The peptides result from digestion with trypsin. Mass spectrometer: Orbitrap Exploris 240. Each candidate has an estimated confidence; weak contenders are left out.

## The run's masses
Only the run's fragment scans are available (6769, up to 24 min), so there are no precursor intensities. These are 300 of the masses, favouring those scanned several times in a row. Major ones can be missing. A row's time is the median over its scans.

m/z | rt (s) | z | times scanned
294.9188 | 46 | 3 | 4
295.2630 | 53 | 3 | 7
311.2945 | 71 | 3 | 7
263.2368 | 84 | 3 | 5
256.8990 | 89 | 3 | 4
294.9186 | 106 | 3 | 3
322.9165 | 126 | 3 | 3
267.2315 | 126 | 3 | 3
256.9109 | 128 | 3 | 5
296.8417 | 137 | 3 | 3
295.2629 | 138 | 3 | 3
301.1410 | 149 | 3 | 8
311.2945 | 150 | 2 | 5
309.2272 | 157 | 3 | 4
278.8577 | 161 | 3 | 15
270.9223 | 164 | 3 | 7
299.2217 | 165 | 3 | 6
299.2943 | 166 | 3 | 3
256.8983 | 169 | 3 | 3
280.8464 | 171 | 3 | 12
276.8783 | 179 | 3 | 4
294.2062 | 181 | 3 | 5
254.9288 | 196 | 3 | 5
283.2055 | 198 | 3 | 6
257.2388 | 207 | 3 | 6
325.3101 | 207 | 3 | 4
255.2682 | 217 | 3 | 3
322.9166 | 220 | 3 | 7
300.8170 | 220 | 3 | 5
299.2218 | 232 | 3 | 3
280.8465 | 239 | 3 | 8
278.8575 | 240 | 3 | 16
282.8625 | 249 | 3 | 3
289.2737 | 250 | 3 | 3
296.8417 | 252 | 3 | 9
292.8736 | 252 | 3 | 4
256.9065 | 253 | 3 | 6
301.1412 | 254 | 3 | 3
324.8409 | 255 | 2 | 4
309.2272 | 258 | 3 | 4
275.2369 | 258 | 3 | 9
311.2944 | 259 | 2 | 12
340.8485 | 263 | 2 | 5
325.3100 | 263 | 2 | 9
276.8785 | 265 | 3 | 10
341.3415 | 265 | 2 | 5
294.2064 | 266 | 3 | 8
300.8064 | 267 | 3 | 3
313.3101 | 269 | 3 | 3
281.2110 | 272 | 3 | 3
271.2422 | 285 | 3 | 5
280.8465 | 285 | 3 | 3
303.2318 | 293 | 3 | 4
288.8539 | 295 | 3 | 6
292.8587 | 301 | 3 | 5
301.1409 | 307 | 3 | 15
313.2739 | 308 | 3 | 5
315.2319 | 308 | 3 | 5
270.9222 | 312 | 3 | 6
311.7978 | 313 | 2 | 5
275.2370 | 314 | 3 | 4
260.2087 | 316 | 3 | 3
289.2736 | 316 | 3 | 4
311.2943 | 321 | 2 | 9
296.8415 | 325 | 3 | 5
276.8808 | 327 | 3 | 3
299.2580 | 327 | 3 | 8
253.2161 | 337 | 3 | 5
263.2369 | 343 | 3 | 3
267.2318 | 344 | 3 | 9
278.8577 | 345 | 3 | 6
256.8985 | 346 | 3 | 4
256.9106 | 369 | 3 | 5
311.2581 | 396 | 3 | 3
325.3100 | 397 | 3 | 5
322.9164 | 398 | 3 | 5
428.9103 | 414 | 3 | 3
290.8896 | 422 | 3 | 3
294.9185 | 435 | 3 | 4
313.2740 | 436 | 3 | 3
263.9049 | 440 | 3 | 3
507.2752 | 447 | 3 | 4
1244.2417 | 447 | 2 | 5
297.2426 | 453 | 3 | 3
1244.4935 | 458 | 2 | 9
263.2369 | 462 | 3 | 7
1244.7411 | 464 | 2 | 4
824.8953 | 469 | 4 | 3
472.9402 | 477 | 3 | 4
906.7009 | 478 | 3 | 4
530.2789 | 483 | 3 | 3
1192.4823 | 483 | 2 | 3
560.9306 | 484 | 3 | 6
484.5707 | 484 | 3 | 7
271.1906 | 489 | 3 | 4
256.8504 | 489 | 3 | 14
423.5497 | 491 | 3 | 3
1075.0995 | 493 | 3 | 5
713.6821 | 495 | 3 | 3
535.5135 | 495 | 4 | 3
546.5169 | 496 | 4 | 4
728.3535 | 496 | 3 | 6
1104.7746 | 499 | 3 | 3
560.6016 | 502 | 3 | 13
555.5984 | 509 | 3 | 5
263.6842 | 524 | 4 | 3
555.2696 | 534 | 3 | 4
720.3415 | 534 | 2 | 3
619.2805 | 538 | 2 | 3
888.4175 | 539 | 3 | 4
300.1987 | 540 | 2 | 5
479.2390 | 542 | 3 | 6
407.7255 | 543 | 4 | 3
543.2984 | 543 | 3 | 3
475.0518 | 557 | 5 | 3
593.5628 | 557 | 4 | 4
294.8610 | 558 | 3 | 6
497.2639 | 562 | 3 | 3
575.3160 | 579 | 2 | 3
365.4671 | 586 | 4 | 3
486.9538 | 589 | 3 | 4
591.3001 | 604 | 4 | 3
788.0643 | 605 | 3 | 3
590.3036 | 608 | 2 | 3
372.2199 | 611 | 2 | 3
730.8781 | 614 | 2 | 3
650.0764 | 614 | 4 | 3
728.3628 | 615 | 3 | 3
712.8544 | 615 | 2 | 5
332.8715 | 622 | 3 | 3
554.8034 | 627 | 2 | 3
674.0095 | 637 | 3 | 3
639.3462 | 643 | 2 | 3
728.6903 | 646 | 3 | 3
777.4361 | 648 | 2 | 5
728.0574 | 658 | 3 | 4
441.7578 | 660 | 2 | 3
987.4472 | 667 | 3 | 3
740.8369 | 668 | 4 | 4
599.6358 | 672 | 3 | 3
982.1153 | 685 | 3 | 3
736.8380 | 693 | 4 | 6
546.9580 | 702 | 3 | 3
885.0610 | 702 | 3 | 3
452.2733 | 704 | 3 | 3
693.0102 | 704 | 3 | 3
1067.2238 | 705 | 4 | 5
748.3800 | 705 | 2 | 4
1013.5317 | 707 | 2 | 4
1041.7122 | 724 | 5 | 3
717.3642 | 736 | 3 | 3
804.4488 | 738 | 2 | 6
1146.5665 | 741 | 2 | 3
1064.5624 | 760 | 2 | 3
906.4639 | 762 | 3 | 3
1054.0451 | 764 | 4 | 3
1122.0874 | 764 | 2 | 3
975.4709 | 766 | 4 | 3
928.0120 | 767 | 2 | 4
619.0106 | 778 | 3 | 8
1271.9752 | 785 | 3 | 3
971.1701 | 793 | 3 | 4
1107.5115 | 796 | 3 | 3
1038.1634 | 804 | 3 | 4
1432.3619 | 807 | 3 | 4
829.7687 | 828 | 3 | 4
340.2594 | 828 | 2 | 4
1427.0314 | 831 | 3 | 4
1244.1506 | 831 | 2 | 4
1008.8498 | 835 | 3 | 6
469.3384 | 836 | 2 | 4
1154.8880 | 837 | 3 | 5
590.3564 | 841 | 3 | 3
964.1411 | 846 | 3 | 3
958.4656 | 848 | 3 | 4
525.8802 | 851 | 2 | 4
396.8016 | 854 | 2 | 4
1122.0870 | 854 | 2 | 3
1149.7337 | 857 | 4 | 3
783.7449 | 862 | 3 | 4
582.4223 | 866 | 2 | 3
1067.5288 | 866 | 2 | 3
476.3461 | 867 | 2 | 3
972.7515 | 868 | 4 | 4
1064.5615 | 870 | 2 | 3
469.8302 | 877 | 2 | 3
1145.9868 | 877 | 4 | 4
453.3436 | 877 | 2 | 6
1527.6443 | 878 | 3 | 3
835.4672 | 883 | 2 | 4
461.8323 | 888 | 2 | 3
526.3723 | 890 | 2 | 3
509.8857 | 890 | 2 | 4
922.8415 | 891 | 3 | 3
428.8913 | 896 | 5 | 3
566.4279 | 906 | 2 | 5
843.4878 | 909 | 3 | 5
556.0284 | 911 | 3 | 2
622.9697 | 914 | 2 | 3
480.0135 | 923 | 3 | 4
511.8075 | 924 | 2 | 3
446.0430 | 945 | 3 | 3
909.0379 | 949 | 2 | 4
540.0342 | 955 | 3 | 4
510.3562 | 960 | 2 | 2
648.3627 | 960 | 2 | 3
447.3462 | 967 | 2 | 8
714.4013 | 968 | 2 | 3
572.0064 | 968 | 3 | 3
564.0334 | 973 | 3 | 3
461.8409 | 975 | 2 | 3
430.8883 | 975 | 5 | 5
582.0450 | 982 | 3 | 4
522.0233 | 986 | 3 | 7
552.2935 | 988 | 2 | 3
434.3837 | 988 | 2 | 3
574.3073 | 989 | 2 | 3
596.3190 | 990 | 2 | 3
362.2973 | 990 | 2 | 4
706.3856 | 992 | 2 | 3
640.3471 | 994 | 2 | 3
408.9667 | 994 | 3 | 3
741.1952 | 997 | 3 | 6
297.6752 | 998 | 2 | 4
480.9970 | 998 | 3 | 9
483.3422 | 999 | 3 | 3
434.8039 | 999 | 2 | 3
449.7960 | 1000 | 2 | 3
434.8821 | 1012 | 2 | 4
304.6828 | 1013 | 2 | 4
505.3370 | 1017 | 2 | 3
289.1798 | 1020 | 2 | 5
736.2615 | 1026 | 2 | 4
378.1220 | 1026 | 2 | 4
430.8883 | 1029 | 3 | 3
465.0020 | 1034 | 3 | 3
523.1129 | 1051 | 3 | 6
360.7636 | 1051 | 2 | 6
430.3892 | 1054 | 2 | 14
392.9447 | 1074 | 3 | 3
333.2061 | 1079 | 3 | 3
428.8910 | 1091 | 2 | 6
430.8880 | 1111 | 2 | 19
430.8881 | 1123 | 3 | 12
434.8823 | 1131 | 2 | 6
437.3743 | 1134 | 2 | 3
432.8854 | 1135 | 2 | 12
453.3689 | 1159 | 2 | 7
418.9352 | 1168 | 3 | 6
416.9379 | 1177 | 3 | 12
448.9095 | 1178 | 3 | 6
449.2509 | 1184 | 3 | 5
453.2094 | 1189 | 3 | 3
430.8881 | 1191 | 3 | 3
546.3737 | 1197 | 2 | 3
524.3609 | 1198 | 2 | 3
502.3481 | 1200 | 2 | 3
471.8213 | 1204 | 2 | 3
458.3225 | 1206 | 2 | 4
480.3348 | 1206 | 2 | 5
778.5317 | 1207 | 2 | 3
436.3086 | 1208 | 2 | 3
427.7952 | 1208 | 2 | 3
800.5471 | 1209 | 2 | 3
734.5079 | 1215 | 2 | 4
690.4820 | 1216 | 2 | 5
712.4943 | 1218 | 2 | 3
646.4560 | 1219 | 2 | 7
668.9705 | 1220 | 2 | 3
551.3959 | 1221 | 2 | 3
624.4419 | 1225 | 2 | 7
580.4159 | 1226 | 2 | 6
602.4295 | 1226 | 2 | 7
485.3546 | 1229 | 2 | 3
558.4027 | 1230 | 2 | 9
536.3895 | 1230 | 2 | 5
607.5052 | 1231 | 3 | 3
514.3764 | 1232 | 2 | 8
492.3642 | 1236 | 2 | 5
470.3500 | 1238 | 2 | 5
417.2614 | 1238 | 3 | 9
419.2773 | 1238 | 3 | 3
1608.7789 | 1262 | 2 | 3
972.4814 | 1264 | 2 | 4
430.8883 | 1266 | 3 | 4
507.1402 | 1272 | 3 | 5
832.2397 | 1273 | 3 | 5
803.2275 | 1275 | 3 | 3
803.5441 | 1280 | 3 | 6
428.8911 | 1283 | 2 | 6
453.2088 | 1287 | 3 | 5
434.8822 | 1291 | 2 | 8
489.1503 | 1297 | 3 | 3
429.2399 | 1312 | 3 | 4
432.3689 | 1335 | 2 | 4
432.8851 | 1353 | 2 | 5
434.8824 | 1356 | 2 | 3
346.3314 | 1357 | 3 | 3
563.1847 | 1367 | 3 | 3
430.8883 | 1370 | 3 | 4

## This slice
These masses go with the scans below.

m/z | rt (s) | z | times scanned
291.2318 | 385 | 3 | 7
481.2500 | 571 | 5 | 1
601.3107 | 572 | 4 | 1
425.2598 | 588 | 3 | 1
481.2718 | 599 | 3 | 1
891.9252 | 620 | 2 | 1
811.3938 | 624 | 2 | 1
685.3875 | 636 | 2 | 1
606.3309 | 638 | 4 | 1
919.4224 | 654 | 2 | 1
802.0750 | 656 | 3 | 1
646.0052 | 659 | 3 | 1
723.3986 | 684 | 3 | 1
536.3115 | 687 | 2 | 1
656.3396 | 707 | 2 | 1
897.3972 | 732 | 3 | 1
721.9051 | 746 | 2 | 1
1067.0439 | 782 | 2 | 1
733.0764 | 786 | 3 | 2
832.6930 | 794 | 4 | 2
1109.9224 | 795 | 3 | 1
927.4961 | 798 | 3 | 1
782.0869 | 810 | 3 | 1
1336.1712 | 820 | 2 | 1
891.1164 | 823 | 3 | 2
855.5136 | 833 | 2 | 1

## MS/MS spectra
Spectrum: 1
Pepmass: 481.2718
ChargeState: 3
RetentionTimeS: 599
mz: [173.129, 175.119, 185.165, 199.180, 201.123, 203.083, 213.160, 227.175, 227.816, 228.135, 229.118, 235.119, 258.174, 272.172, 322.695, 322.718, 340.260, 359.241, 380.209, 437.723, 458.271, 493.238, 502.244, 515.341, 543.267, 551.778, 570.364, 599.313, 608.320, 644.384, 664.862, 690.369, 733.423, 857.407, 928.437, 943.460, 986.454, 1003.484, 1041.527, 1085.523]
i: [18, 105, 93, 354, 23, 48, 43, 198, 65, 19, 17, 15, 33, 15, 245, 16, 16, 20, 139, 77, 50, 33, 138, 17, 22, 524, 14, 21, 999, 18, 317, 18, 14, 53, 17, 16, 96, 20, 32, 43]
Matched peaks: y1 = 175.12 | y3 = 359.24 | y4 = 515.34 | y4²⁺ = 258.17 | y5 = 644.38 | y5²⁺ = 322.70 | y6²⁺ = 380.21 | y7²⁺ = 437.72 | y8 = 1003.48 | y8²⁺ = 502.24 | y9²⁺ = 551.78 | y10²⁺ = 608.32 | y11²⁺ = 664.86 | b2 = 227.18 | b3 = 340.26 | y7-NH3 = 857.41 | y8-NH3 = 986.45 | y8-H2O²⁺ = 493.24 | y9-NH3 = 1085.52 | y9-NH3²⁺ = 543.27 | y10-H2O²⁺ = 599.31 | a2 = 199.18 | internal IV-CO = 185.17 | internal VE-CO = 201.12 | internal IV = 213.16 | internal VE = 229.12
Best candidate: ILIVEDDERLAR
Chance of being right: 99%
Other candidates: none

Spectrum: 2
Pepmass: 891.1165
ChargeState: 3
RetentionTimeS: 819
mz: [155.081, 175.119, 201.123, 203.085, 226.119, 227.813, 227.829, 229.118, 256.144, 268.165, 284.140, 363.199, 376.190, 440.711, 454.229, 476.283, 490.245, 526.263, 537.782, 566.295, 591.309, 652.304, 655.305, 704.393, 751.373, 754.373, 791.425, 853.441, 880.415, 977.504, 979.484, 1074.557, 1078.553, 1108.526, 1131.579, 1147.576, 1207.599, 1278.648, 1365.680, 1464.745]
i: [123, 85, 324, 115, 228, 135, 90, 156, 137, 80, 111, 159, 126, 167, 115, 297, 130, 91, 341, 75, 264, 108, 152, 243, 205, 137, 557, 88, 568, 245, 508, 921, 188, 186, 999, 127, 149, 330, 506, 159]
Matched peaks: y1 = 175.12 | y3 = 363.20 | y4 = 476.28 | y5 = 591.31 | y6 = 704.39 | y7 = 791.43 | y8 = 977.50 | y9 = 1074.56 | y9²⁺ = 537.78 | y10 = 1131.58 | y10²⁺ = 566.30 | y11 = 1278.65 | y12 = 1365.68 | y13 = 1464.75 | b2 = 229.12 | b5 = 454.23 | b9 = 880.42 | b10 = 979.48 | b11 = 1108.53 | b12 = 1207.60 | a2 = 201.12 | internal PG = 155.08 | internal PGA = 226.12 | internal PW-CO = 256.14 | internal PW = 284.14 | internal PSQNV = 526.26 | internal PSQNVE = 655.31
Best candidate: EVPGAPSQNVEVVSFGPWSLDLSTR
Chance of being right: 98%
Other candidates: none

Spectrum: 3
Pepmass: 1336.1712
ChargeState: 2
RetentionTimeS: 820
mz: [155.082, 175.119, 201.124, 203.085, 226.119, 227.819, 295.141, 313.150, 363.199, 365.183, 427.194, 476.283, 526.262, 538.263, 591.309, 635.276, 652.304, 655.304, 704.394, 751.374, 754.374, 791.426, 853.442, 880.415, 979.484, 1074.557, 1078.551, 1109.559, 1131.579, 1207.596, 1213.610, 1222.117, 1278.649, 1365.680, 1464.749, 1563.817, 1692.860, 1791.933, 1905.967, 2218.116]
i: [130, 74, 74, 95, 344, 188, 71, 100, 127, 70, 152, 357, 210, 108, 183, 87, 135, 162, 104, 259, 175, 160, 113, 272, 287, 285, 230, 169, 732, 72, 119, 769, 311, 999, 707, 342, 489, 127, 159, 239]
Same neutral mass as scan 2, in a different charge state and at about the same time. Recurring here: that scan's y5, y6, y7, y9, y10, y11, y12 and y13.
Matched peaks: y1 = 175.12 | y3 = 363.20 | y4 = 476.28 | y5 = 591.31 | y6 = 704.39 | y7 = 791.43 | y9 = 1074.56 | y10 = 1131.58 | y11 = 1278.65 | y12 = 1365.68 | y13 = 1464.75 | y14 = 1563.82 | y15 = 1692.86 | y16 = 1791.93 | y17 = 1905.97 | y20 = 2218.12 | y20²⁺ = 1109.56 | y23²⁺ = 1222.12 | b9 = 880.42 | b10 = 979.48 | b12 = 1207.60 | y23-NH3²⁺ = 1213.61 | b4-H2O = 365.18 | a2 = 201.12 | internal PG = 155.08 | internal PGA = 226.12 | internal PSQ-H2O = 295.14 | internal PSQ = 313.15 | internal PSQN = 427.19 | internal PSQNV = 526.26 | internal PGAPSQ = 538.26 | internal PSQNVE = 655.30
Best candidate: EVPGAPSQNVEVVSFGPWSLDLSTR
Chance of being right: 99%
Other candidates: none

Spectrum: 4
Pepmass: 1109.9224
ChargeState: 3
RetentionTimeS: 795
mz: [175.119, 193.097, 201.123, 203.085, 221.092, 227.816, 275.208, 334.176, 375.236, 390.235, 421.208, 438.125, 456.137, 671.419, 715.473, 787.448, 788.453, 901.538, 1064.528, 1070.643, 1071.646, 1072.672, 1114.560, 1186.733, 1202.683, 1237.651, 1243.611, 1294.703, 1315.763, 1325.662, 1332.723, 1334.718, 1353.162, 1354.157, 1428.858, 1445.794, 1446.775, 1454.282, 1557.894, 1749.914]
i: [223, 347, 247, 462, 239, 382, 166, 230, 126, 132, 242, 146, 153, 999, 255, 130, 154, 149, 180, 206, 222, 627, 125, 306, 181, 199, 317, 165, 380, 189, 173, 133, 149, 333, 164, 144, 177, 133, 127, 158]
Matched peaks: y2 = 275.21 | y3 = 390.24 | y6 = 715.47 | y9 = 1072.67 | y11 = 1315.76 | y12 = 1428.86 | y13 = 1557.89 | y25²⁺ = 1454.28 | b2 = 221.09 | b3 = 334.18 | b4 = 421.21 | a2 = 193.10 | internal IS = 201.12
Best candidate: GYISPYFANKQDTLTAELENPFILLVDKK
Chance of being right: 90%
Other candidates: none

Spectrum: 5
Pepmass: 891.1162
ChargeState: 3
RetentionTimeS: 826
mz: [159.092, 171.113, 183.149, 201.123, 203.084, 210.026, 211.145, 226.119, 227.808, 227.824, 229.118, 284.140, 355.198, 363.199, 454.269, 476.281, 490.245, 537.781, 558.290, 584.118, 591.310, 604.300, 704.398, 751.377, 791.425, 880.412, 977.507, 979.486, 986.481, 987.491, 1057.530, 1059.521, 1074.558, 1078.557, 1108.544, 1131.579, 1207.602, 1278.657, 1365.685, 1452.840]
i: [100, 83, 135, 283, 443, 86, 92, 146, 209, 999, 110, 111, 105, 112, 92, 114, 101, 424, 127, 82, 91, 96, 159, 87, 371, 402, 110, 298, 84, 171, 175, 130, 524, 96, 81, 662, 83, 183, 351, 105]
The same precursor as scan 2 and at about the same time. Recurring here: scan 2's y6, y7, y8, y9, y9²⁺, y10, y11 and y12.
Matched peaks: y3 = 363.20 | y4 = 476.28 | y5 = 591.31 | y6 = 704.40 | y7 = 791.43 | y8 = 977.51 | y9 = 1074.56 | y9²⁺ = 537.78 | y10 = 1131.58 | y11 = 1278.66 | y12 = 1365.69 | b2 = 229.12 | b9 = 880.41 | b10 = 979.49 | b11 = 1108.54 | b12 = 1207.60 | y9-NH3 = 1057.53 | a2 = 201.12 | internal PGA = 226.12 | internal PW = 284.14 | immonium W = 159.09
Best candidate: EVPGAPSQNVEVVSFGPWSLDLSTR
Chance of being right: 99%
Other candidates: none

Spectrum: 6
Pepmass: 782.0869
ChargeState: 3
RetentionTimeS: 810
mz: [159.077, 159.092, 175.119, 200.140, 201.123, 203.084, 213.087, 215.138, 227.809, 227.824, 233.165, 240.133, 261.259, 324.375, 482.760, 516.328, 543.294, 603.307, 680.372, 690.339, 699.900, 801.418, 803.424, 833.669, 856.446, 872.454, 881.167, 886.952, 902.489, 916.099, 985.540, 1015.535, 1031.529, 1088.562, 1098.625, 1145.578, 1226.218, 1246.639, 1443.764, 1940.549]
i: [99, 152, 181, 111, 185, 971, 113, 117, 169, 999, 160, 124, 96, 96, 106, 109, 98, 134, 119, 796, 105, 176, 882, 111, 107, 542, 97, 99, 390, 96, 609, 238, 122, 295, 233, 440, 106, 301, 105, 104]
Matched peaks: y1 = 175.12 | y5 = 603.31 | y6 = 690.34 | y7 = 803.42 | y8 = 902.49 | y9 = 1031.53 | y10 = 1088.56 | y11 = 1145.58 | y12 = 1246.64 | y13²⁺ = 680.37 | b2 = 200.14 | b7 = 801.42 | b8 = 872.45 | b9 = 985.54 | b10 = 1098.63 | internal TG = 159.08 | internal IS = 201.12 | internal AM = 203.08 | internal LT = 215.14
Best candidate: KAMLEDIAILTGGEVISEELGR
Chance of being right: 99%
Other candidates: none

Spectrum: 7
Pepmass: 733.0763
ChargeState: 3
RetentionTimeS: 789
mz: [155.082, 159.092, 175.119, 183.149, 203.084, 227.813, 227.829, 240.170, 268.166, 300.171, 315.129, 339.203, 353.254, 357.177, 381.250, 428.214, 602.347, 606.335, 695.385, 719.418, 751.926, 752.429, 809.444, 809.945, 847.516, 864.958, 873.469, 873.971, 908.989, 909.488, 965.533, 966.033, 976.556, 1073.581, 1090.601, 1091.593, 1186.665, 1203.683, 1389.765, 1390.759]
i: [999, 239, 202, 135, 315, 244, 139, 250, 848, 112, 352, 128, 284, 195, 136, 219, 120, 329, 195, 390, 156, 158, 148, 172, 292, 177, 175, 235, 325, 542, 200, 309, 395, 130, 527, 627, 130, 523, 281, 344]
Matched peaks: y1 = 175.12 | y5 = 606.34 | y6 = 719.42 | y7 = 847.52 | y8 = 976.56 | y9 = 1090.60 | y10 = 1203.68 | y10²⁺ = 602.35 | y11 = 1389.77 | y12²⁺ = 751.93 | y13²⁺ = 809.44 | y14²⁺ = 873.47 | y15²⁺ = 908.99 | y16²⁺ = 965.53 | b2 = 155.08 | b3 = 268.17 | b4 = 381.25 | y9-NH3 = 1073.58 | y10-NH3 = 1186.67 | y14-NH3²⁺ = 864.96 | a3 = 240.17 | a4 = 353.25 | internal LW = 300.17 | internal AQD = 315.13 | internal QDL = 357.18 | internal LAQD = 428.21 | immonium W = 159.09 | y12²⁺ M+1 = 752.43 | y13²⁺ M+1 = 809.95 | y14²⁺ M+1 = 873.97 | y15²⁺ M+1 = 909.49 | y16²⁺ M+1 = 966.03 | y11 M+1 = 1390.76
Best candidate: GPLLAQDLWLNEKLANFVR
Chance of being right: 99%
Other candidates: none

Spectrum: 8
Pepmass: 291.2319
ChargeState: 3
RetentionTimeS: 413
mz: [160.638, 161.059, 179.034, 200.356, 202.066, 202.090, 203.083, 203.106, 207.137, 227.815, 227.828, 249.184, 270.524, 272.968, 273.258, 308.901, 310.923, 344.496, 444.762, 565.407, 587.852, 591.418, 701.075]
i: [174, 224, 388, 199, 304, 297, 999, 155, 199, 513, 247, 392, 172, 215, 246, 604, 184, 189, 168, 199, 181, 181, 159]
Matched peaks: no ion series assigned
Best candidate: unidentified

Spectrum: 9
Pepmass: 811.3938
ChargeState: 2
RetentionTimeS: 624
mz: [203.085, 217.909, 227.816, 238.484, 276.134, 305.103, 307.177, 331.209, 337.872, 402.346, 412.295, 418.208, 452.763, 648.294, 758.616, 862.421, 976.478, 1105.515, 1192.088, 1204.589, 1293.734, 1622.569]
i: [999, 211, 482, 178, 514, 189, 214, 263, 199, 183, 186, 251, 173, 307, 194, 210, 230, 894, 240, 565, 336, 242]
Matched peaks: y6 = 648.29 | y8 = 862.42 | y9 = 976.48 | y10 = 1105.52 | b4 = 418.21 | b11 = 1204.59
Best candidate: AAFQVENTLTEEGGR
Chance of being right: 90%
Other candidates: none

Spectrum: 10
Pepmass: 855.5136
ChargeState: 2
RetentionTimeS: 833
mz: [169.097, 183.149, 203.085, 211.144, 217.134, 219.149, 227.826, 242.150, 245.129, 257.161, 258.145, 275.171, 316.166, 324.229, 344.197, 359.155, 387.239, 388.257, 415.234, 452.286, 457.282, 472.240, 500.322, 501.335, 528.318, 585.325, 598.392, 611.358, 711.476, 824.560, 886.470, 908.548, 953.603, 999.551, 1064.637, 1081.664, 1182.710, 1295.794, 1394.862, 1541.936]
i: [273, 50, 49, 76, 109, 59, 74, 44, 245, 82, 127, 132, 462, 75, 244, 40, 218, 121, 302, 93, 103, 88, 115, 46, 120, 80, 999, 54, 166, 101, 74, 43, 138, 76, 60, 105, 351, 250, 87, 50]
Matched peaks: y2 = 275.17 | y3 = 388.26 | y4 = 501.34 | y5 = 598.39 | y6 = 711.48 | y7 = 824.56 | y8 = 953.60 | y9 = 1081.66 | y10 = 1182.71 | y11 = 1295.79 | y12 = 1394.86 | y13 = 1541.94 | b2 = 169.10 | b3 = 316.17 | b4 = 415.23 | b5 = 528.32 | b8 = 886.47 | b9 = 999.55 | y2-H2O = 257.16 | y2-NH3 = 258.15 | y9-NH3 = 1064.64 | b6-H2O = 611.36 | a4 = 387.24 | a5 = 500.32 | internal LP-CO = 183.15 | internal LP = 211.14 | internal PF-CO = 217.13 | internal LQ = 242.15 | internal PF = 245.13 | internal LLP = 324.23 | internal PFV = 344.20 | internal TQE = 359.16 | internal PLLQ = 452.29 | internal PFVL = 457.28 | internal LTQE = 472.24
Best candidate: APFVLTQELLPLLQK
Chance of being right: 99%
Other candidates: none

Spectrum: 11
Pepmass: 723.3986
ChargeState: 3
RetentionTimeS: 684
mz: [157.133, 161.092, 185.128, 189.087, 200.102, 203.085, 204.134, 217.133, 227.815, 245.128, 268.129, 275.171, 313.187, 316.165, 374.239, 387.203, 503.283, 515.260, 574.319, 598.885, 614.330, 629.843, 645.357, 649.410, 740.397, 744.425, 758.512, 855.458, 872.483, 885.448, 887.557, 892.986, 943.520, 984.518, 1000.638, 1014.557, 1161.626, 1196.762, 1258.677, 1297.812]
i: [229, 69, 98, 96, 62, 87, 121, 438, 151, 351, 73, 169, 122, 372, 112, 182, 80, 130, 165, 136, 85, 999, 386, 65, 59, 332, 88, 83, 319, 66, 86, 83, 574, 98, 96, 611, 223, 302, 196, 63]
Matched peaks: y7 = 758.51 | y8 = 887.56 | y9 = 1000.64 | y11 = 1196.76 | y11²⁺ = 598.89 | y12 = 1297.81 | y12²⁺ = 649.41 | y17²⁺ = 892.99 | b2 = 185.13 | b3 = 313.19 | a2 = 157.13
Best candidate: AIQAGGDEETPVLEGVKLTLK
Chance of being right: 90%
Other candidates: none
Likely co-fragmented peptide: STPFAAQVAAEVAGK, charge 2, m/z 723.88; its peaks: b2 = 189.09 | y2 = 204.13 | y3 = 275.17 | y4 = 374.24 | y5 = 503.28 | y6 = 574.32 | y7 = 645.36 | y8 = 744.43 | y9 = 872.48 | y10 = 943.52 | y11 = 1014.56 | y12 = 1161.63 | y13 = 1258.68

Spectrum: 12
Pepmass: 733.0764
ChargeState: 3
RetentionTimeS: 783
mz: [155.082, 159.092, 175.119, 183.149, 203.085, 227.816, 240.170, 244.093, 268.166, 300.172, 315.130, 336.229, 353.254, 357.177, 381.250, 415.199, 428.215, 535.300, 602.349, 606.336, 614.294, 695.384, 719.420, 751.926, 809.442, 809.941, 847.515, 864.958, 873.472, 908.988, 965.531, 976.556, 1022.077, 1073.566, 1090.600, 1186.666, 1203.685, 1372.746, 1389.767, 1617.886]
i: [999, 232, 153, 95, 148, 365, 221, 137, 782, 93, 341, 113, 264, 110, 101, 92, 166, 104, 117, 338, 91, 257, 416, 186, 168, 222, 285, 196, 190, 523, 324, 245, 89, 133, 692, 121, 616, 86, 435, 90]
The same precursor as scan 7 and at about the same time. Shared peaks include scan 7's y10, y10²⁺, y11, y12²⁺, y13²⁺, y14²⁺, y15²⁺ and y16²⁺.
Matched peaks: y1 = 175.12 | y4 = 535.30 | y5 = 606.34 | y6 = 719.42 | y7 = 847.52 | y8 = 976.56 | y9 = 1090.60 | y10 = 1203.69 | y10²⁺ = 602.35 | y11 = 1389.77 | y12²⁺ = 751.93 | y13 = 1617.89 | y13²⁺ = 809.44 | y14²⁺ = 873.47 | y15²⁺ = 908.99 | y16²⁺ = 965.53 | y17²⁺ = 1022.08 | b2 = 155.08 | b3 = 268.17 | b4 = 381.25 | y9-NH3 = 1073.57 | y10-NH3 = 1186.67 | y11-NH3 = 1372.75 | y14-NH3²⁺ = 864.96 | a3 = 240.17 | a4 = 353.25 | internal QD = 244.09 | internal LW = 300.17 | internal AQD = 315.13 | internal QDL = 357.18 | internal DLW = 415.20 | internal LAQD = 428.22 | immonium W = 159.09 | y13²⁺ M+1 = 809.94
Best candidate: GPLLAQDLWLNEKLANFVR
Chance of being right: 99%
Other candidates: none

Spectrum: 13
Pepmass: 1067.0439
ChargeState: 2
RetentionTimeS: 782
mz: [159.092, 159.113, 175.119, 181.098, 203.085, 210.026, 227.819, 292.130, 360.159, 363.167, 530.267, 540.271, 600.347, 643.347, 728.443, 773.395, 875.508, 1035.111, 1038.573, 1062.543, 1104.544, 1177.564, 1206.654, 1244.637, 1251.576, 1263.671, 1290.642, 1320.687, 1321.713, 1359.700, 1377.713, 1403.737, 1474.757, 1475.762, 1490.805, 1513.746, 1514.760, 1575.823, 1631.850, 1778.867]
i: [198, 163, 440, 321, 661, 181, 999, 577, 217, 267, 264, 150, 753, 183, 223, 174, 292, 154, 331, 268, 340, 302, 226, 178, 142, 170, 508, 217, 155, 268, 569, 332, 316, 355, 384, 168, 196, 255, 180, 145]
Matched peaks: y1 = 175.12 | y8 = 1062.54 | y9 = 1177.56 | y10 = 1290.64 | y11 = 1403.74 | y12 = 1474.76 | y13 = 1575.82 | b5-H2O = 540.27 | a2 = 159.11 | y12 M+1 = 1475.76
Best candidate: SVEELTALLDEQQLNQFR
Chance of being right: 90%
Other candidates: none

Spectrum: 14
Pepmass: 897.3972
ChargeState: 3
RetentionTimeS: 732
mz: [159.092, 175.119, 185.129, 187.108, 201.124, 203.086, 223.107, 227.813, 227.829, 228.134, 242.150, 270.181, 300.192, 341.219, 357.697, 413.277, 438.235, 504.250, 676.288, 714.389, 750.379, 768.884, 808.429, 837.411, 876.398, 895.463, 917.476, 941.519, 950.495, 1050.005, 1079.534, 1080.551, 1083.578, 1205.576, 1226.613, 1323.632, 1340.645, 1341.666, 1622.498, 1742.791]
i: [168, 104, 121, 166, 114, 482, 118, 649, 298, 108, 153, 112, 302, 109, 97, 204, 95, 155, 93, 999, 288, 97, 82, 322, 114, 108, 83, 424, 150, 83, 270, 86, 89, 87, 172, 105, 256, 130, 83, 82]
Matched peaks: y1 = 175.12 | y19²⁺ = 1050.01 | immonium W = 159.09
Best candidate: MEDDTVFSDDPVATAQHWVNEGAR
Chance of being right: 60%
Other candidates: none
Likely co-fragmented peptide: SVILVTGYTDNTGNDSINIPLSQNR, charge 3, m/z 897.79; its peaks: b2 = 187.11 | b3 = 300.19 | b4 = 413.28 | y4 = 504.25 | y6 = 714.39 | y8 = 941.52

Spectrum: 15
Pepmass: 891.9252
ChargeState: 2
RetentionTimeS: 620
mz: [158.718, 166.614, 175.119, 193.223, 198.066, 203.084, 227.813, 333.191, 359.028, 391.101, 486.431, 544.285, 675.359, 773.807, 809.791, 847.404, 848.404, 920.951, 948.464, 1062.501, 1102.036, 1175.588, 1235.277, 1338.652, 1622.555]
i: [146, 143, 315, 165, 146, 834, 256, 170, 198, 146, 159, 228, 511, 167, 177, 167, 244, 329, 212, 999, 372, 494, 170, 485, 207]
Matched peaks: y1 = 175.12 | y7 = 675.36 | y9 = 847.40 | y10 = 948.46 | y11 = 1062.50 | y12 = 1175.59 | y13 = 1338.65 | internal MA = 203.08
Best candidate: ASTNAYINTGDGLGMAAR
Chance of being right: 90%
Other candidates: none

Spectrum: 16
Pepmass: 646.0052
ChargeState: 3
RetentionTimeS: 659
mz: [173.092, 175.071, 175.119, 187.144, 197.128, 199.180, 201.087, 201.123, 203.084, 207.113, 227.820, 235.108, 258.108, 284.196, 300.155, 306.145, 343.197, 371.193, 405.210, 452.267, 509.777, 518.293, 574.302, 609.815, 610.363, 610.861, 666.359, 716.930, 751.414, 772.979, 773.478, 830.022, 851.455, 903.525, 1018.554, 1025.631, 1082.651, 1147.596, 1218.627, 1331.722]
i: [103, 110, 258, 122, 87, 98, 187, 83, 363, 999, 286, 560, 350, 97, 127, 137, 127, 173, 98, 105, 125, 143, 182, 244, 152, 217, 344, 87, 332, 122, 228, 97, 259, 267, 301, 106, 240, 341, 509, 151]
Matched peaks: y1 = 175.12 | y3 = 405.21 | y4 = 518.29 | y8 = 903.53 | y8²⁺ = 452.27 | y9 = 1018.55 | y9²⁺ = 509.78 | y10 = 1147.60 | y10²⁺ = 574.30 | y11 = 1218.63 | y11²⁺ = 609.82 | y12 = 1331.72 | y12²⁺ = 666.36 | y14²⁺ = 751.41 | y16²⁺ = 851.46 | b2 = 235.11 | b3 = 306.15 | a2 = 207.11 | internal AE-CO = 173.09 | internal AE = 201.09 | internal AEG = 258.11 | internal GLL = 284.20 | internal EGL = 300.16 | internal AEGL = 371.19
Best candidate: AYAEGLLAEDSGIKLTER
Chance of being right: 99%
Other candidates: none

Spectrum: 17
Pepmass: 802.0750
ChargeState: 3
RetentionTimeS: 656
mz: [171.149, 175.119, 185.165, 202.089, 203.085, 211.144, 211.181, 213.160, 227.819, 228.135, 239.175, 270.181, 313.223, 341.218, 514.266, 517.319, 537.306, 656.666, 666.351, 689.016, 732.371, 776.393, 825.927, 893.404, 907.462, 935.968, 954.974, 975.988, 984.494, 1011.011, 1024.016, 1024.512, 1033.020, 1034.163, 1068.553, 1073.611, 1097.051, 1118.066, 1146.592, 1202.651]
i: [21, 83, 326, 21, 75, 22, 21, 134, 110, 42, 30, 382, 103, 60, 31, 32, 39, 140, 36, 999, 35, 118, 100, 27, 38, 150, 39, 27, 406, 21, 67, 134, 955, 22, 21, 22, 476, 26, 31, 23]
Matched peaks: no ion series assigned
Best candidate: no confident match

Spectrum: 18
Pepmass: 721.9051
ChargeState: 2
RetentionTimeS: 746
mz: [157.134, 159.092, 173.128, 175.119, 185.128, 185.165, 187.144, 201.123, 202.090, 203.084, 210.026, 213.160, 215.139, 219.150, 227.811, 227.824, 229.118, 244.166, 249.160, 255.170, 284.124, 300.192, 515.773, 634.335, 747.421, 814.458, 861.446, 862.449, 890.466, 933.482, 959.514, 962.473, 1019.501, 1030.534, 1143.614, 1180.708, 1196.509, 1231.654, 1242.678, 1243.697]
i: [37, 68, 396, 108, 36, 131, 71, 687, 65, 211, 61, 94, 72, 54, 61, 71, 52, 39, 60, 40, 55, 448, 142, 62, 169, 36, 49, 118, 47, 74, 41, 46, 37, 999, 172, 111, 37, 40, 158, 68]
Matched peaks: y1 = 175.12 | y5 = 634.34 | y6 = 747.42 | y7 = 862.45 | y8 = 933.48 | y9 = 1030.53 | y9²⁺ = 515.77 | y10 = 1143.61 | y11 = 1242.68 | b2 = 201.12 | b3 = 300.19 | a2 = 173.13 | internal VL-CO = 185.17 | internal TI-CO = 187.14 | internal VL = 213.16 | internal TI = 215.14 | internal DI = 229.12 | internal PAD = 284.12
Best candidate: TVVLPADIMNTIR
Chance of being right: 99%
Other candidates: none

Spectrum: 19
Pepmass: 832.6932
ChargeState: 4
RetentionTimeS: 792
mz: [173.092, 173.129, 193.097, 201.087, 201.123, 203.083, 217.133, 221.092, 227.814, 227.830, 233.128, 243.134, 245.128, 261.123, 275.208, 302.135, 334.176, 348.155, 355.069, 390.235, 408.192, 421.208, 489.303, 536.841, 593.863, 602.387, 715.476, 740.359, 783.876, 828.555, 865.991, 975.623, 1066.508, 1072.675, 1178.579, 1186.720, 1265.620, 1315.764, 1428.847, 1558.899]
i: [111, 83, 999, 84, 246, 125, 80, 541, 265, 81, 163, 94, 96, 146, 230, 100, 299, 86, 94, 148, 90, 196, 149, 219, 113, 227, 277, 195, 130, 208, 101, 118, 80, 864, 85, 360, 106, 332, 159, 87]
Same neutral mass as scan 4, in a different charge state and at about the same time. Shared peaks include scan 4's b3, b4, y2, y3, y6, y9, y11 and y12.
Matched peaks: y2 = 275.21 | y3 = 390.24 | y4 = 489.30 | y5 = 602.39 | y6 = 715.48 | y7 = 828.56 | y8 = 975.62 | y9 = 1072.68 | y9²⁺ = 536.84 | y10 = 1186.72 | y10²⁺ = 593.86 | y11 = 1315.76 | y12 = 1428.85 | b2 = 221.09 | b3 = 334.18 | b4 = 421.21 | b2-H2O = 203.08 | a2 = 193.10 | internal TA = 173.09 | internal IS-CO = 173.13 | internal AE = 201.09 | internal IS = 201.12 | internal PF-CO = 217.13 | internal PY-CO = 233.13 | internal EL = 243.13 | internal PF = 245.13 | internal PY = 261.12 | internal TAE = 302.14 | internal SPY = 348.16 | internal PYF = 408.19
Best candidate: GYISPYFANKQDTLTAELENPFILLVDKK
Chance of being right: 99%
Other candidates: none

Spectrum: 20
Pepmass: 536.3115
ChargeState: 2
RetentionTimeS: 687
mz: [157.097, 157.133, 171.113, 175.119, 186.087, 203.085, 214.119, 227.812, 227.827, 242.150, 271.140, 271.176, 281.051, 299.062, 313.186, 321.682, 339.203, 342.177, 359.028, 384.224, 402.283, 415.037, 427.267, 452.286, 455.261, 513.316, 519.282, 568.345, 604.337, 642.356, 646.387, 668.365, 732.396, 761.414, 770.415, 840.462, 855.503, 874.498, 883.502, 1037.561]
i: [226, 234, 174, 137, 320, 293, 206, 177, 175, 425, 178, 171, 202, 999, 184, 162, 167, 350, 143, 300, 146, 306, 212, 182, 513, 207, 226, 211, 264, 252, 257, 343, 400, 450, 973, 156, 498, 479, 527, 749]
Matched peaks: b5 = 513.32 | b6 = 642.36 | b6²⁺ = 321.68 | b7 = 770.42 | b8 = 883.50 | y2-H2O = 171.11 | a8 = 855.50
Best candidate: RGLSVEQILG
Chance of being right: 60%
Other candidates: none
Likely co-fragmented peptide: AAAIGALLGAGAGLYLDNKEKK, charge 4, m/z 536.81; its peaks: b3 = 214.12 | b5 = 384.22 | b6 = 455.26 | b7 = 568.35 | y5 = 646.39 | y6 = 761.41 | y7 = 874.50 | y8 = 1037.56

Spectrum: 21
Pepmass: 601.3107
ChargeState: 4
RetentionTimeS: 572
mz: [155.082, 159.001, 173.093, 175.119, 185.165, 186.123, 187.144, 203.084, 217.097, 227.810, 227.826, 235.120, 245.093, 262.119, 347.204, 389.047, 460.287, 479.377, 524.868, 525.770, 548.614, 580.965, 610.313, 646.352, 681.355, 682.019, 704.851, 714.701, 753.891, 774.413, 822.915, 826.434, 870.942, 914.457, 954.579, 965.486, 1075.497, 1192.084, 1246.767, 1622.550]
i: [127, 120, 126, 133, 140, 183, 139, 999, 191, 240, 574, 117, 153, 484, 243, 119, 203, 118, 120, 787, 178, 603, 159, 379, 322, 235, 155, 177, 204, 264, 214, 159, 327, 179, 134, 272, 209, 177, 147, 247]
Matched peaks: y1 = 175.12 | y8²⁺ = 525.77 | y12²⁺ = 753.89 | y13³⁺ = 548.61 | y14²⁺ = 870.94 | y14³⁺ = 580.97 | y15²⁺ = 914.46 | y17³⁺ = 681.36 | b2 = 262.12 | b2-NH3 = 245.09
Best candidate: FNVLTSPHVNKDARDQYEIR
Chance of being right: 90%
Other candidates: none

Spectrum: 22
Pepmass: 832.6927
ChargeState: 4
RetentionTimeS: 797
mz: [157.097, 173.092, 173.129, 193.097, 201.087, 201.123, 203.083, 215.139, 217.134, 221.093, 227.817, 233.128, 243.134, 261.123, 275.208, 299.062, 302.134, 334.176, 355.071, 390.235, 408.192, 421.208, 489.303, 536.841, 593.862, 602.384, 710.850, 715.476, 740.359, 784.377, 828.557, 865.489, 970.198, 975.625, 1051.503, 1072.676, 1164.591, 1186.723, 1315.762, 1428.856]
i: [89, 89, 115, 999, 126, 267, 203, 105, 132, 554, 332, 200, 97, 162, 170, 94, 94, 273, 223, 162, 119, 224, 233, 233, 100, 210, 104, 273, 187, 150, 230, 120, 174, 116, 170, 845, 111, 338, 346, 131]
The same precursor as scan 19 and at about the same time. Recurring here: scan 19's y7, y8, y9, y9²⁺, y10, y10²⁺, y11 and y12.
Matched peaks: y2 = 275.21 | y3 = 390.24 | y4 = 489.30 | y5 = 602.38 | y6 = 715.48 | y7 = 828.56 | y8 = 975.63 | y9 = 1072.68 | y9²⁺ = 536.84 | y10 = 1186.72 | y10²⁺ = 593.86 | y11 = 1315.76 | y12 = 1428.86 | y15²⁺ = 865.49 | b2 = 221.09 | b3 = 334.18 | b4 = 421.21 | b2-H2O = 203.08 | a2 = 193.10 | internal TA = 173.09 | internal IS-CO = 173.13 | internal AE = 201.09 | internal IS = 201.12 | internal TL = 215.14 | internal PY-CO = 233.13 | internal EL = 243.13 | internal PY = 261.12 | internal TAE = 302.13 | internal PYF = 408.19
Best candidate: GYISPYFANKQDTLTAELENPFILLVDKK
Chance of being right: 99%
Other candidates: none

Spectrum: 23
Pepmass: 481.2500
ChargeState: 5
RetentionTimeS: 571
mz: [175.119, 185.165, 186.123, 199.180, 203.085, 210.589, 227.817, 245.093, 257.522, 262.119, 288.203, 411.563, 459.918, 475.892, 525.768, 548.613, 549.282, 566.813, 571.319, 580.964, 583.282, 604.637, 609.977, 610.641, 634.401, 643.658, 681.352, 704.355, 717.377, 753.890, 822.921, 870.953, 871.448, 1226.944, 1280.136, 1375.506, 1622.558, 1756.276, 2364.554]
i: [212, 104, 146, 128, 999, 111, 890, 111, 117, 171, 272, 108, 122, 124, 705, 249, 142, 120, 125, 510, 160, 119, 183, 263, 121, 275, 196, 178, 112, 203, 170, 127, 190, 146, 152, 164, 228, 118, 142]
Same neutral mass as scan 21, in a different charge state and at about the same time. The peaks in common include scan 21's b2, y1, y8²⁺, y12²⁺, y13³⁺, y14³⁺ and y17³⁺.
Matched peaks: y1 = 175.12 | y2 = 288.20 | y8²⁺ = 525.77 | y9²⁺ = 583.28 | y11²⁺ = 704.36 | y12²⁺ = 753.89 | y13³⁺ = 548.61 | y14³⁺ = 580.96 | y15³⁺ = 609.98 | y16³⁺ = 643.66 | y17³⁺ = 681.35 | b2 = 262.12 | b2-NH3 = 245.09
Best candidate: FNVLTSPHVNKDARDQYEIR
Chance of being right: 99%
Other candidates: none

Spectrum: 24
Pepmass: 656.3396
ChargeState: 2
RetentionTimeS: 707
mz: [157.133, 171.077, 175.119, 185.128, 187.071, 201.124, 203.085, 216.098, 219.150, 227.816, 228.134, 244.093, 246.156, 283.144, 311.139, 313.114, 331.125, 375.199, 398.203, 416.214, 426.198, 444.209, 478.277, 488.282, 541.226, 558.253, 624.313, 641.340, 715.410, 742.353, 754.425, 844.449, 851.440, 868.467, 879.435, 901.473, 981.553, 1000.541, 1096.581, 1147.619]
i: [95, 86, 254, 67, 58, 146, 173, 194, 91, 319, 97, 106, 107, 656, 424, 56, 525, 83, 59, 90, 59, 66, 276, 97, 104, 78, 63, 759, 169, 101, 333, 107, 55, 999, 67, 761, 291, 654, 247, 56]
Matched peaks: y1 = 175.12 | y4 = 478.28 | y5 = 641.34 | y6 = 754.43 | y7 = 868.47 | y8 = 981.55 | y9 = 1096.58 | b3 = 216.10 | b4 = 331.13 | b5 = 444.21 | b6 = 558.25 | y5-NH3 = 624.31 | y7-NH3 = 851.44 | b4-H2O = 313.11 | b5-H2O = 426.20 | b6-NH3 = 541.23 | a5 = 416.21 | internal AD = 187.07 | internal IN = 228.13 | internal GAD = 244.09
Best candidate: SGADINIYGFVR
Chance of being right: 99%
Other candidates: none
Likely co-fragmented peptide: YFVGENILEAR, charge 2, m/z 655.84; its peaks: y2 = 246.16 | b2 = 311.14 | y3 = 375.20 | y4 = 488.28 | y6 = 715.41 | y7 = 844.45 | y8 = 901.47 | y9 = 1000.54

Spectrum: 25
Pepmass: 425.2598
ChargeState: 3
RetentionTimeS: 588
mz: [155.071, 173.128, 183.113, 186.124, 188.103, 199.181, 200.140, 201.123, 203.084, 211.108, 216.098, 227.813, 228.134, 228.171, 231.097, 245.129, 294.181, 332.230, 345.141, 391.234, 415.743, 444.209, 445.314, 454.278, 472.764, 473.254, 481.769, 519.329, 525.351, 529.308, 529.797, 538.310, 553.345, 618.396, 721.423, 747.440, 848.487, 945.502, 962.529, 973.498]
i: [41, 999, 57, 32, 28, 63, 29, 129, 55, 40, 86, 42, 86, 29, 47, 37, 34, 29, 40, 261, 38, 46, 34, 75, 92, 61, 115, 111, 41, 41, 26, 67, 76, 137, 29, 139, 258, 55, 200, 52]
Matched peaks: y3 = 332.23 | y4 = 445.31 | y6 = 721.42 | b4 = 454.28 | b5 = 553.35 | a5 = 525.35
Best candidate: RLPSVFEIGKK
Chance of being right: 90%
Other candidates: none
Likely co-fragmented peptide: SLINTEVKPFK, charge 3, m/z 425.92; its peaks: b2 = 201.12 | y2 = 294.18 | y3 = 391.23 | y4 = 519.33 | y5 = 618.40 | y6 = 747.44 | y7 = 848.49 | y8 = 962.53

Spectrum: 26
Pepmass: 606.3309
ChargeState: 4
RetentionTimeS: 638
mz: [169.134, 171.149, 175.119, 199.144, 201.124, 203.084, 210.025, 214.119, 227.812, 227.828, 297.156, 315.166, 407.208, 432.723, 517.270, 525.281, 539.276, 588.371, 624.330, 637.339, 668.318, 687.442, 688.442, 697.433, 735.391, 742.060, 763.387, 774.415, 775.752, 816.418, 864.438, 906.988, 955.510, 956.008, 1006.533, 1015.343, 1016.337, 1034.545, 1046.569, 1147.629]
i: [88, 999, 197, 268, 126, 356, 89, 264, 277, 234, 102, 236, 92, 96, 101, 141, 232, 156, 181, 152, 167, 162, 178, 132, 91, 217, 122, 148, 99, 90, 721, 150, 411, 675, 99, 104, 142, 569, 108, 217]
Matched peaks: y1 = 175.12 | y3 = 407.21 | y5 = 668.32 | y7 = 864.44 | y7²⁺ = 432.72 | y9 = 1034.55 | y10 = 1147.63 | y17²⁺ = 906.99 | y18²⁺ = 955.51 | y18³⁺ = 637.34 | y22³⁺ = 742.06 | b2 = 199.14 | y20-H2O²⁺ = 1046.57 | a2 = 171.15 | internal VT = 201.12 | internal VGG = 214.12 | internal GGVT = 315.17 | internal PGKGGQ = 525.28 | y18²⁺ M+1 = 956.01
Best candidate: VVGGVTPGKGGQTHIGLPVFNTMR
Chance of being right: 90%
Other candidates: none

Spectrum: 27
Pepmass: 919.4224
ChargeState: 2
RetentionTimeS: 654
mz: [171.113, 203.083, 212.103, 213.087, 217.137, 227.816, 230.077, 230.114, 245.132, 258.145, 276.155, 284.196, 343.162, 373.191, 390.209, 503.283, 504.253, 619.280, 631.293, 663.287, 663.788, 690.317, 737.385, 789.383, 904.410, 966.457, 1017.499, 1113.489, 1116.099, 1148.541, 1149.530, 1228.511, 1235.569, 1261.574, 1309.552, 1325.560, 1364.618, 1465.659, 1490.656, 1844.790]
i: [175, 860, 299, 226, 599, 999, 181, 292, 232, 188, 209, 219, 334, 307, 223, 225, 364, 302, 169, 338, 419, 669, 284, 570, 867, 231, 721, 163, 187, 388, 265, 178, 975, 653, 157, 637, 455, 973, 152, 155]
Matched peaks: y4 = 390.21 | y5 = 504.25 | y6 = 619.28 | y8 = 789.38 | y9 = 904.41 | y10 = 1017.50 | y12 = 1235.57 | y13 = 1364.62 | y14 = 1465.66 | b2 = 245.13 | b3 = 373.19 | b6 = 690.32 | b10 = 1148.54 | a2 = 217.14 | internal VA = 171.11 | internal QT-H2O = 212.10 | internal DN = 230.08 | internal QT = 230.11
Best candidate: MIQTESMLDVADNSGAR
Chance of being right: 99%
Other candidates: none

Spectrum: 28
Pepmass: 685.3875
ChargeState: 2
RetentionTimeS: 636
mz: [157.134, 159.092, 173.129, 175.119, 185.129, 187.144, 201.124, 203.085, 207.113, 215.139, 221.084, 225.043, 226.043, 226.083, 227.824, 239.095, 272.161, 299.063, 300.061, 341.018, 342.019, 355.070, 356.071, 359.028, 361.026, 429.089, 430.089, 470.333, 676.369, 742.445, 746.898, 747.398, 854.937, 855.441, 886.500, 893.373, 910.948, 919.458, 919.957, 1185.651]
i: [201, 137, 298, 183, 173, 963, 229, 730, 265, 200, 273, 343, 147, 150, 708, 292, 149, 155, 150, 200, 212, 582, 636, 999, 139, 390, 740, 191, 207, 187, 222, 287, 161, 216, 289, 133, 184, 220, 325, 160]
Matched peaks: y4 = 470.33 | y7 = 742.45 | y11 = 1185.65 | b2 = 185.13 | b3 = 272.16 | a2 = 157.13
Best candidate: AISLNEGNTPLIK
Chance of being right: 90%
Other candidates: none

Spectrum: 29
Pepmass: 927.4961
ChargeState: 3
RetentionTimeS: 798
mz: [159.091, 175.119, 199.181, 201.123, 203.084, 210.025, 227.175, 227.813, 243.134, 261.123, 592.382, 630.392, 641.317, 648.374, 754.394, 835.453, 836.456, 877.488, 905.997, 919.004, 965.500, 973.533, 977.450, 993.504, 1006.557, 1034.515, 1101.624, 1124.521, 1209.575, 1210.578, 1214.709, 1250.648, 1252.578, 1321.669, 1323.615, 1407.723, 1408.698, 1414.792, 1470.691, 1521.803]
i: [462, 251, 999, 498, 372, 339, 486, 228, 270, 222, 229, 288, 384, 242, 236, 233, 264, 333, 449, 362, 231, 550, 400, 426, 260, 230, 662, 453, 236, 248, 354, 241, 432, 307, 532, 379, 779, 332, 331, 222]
Matched peaks: y5 = 592.38 | y9 = 1006.56 | y13 = 1407.72 | b2 = 227.18 | b11 = 1034.52 | a2 = 199.18
Best candidate: ILSGAFTAGDTILISAENGELDFGKLK
Chance of being right: 60%
Other candidates: none
Likely co-fragmented peptide: TPLEEAIKDIDVSGVLR, charge 2, m/z 928.01; its peaks: y1 = 175.12 | y6 = 630.39 | b6 = 641.32 | b7 = 754.39 | y9 = 973.53 | y10 = 1101.62 | y11 = 1214.71 | y13 = 1414.79

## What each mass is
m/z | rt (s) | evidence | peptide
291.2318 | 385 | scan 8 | no label
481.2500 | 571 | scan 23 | FNVLTSPHVNKDARDQYEIR
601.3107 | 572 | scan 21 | FNVLTSPHVNKDARDQYEIR
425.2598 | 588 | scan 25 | RLPSVFEIGKK
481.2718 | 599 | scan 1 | ILIVEDDERLAR
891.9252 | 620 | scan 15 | ASTNAYINTGDGLGMAAR
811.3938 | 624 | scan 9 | AAFQVENTLTEEGGR
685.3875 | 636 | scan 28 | AISLNEGNTPLIK
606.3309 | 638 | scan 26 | VVGGVTPGKGGQTHIGLPVFNTMR
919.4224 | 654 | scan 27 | MIQTESMLDVADNSGAR
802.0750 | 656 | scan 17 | no label
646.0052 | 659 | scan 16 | AYAEGLLAEDSGIKLTER
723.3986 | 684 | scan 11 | AIQAGGDEETPVLEGVKLTLK
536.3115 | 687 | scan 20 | RGLSVEQILG (uncertain)
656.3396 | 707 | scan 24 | SGADINIYGFVR
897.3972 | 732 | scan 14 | MEDDTVFSDDPVATAQHWVNEGAR (uncertain)
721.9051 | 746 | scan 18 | TVVLPADIMNTIR
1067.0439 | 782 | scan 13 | SVEELTALLDEQQLNQFR
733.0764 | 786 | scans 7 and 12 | GPLLAQDLWLNEKLANFVR
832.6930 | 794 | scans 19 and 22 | GYISPYFANKQDTLTAELENPFILLVDKK
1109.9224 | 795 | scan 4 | GYISPYFANKQDTLTAELENPFILLVDKK
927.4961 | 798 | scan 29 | ILSGAFTAGDTILISAENGELDFGKLK (uncertain)
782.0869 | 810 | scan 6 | KAMLEDIAILTGGEVISEELGR
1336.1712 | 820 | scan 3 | EVPGAPSQNVEVVSFGPWSLDLSTR
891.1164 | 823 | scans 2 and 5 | EVPGAPSQNVEVVSFGPWSLDLSTR
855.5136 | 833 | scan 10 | APFVLTQELLPLLQK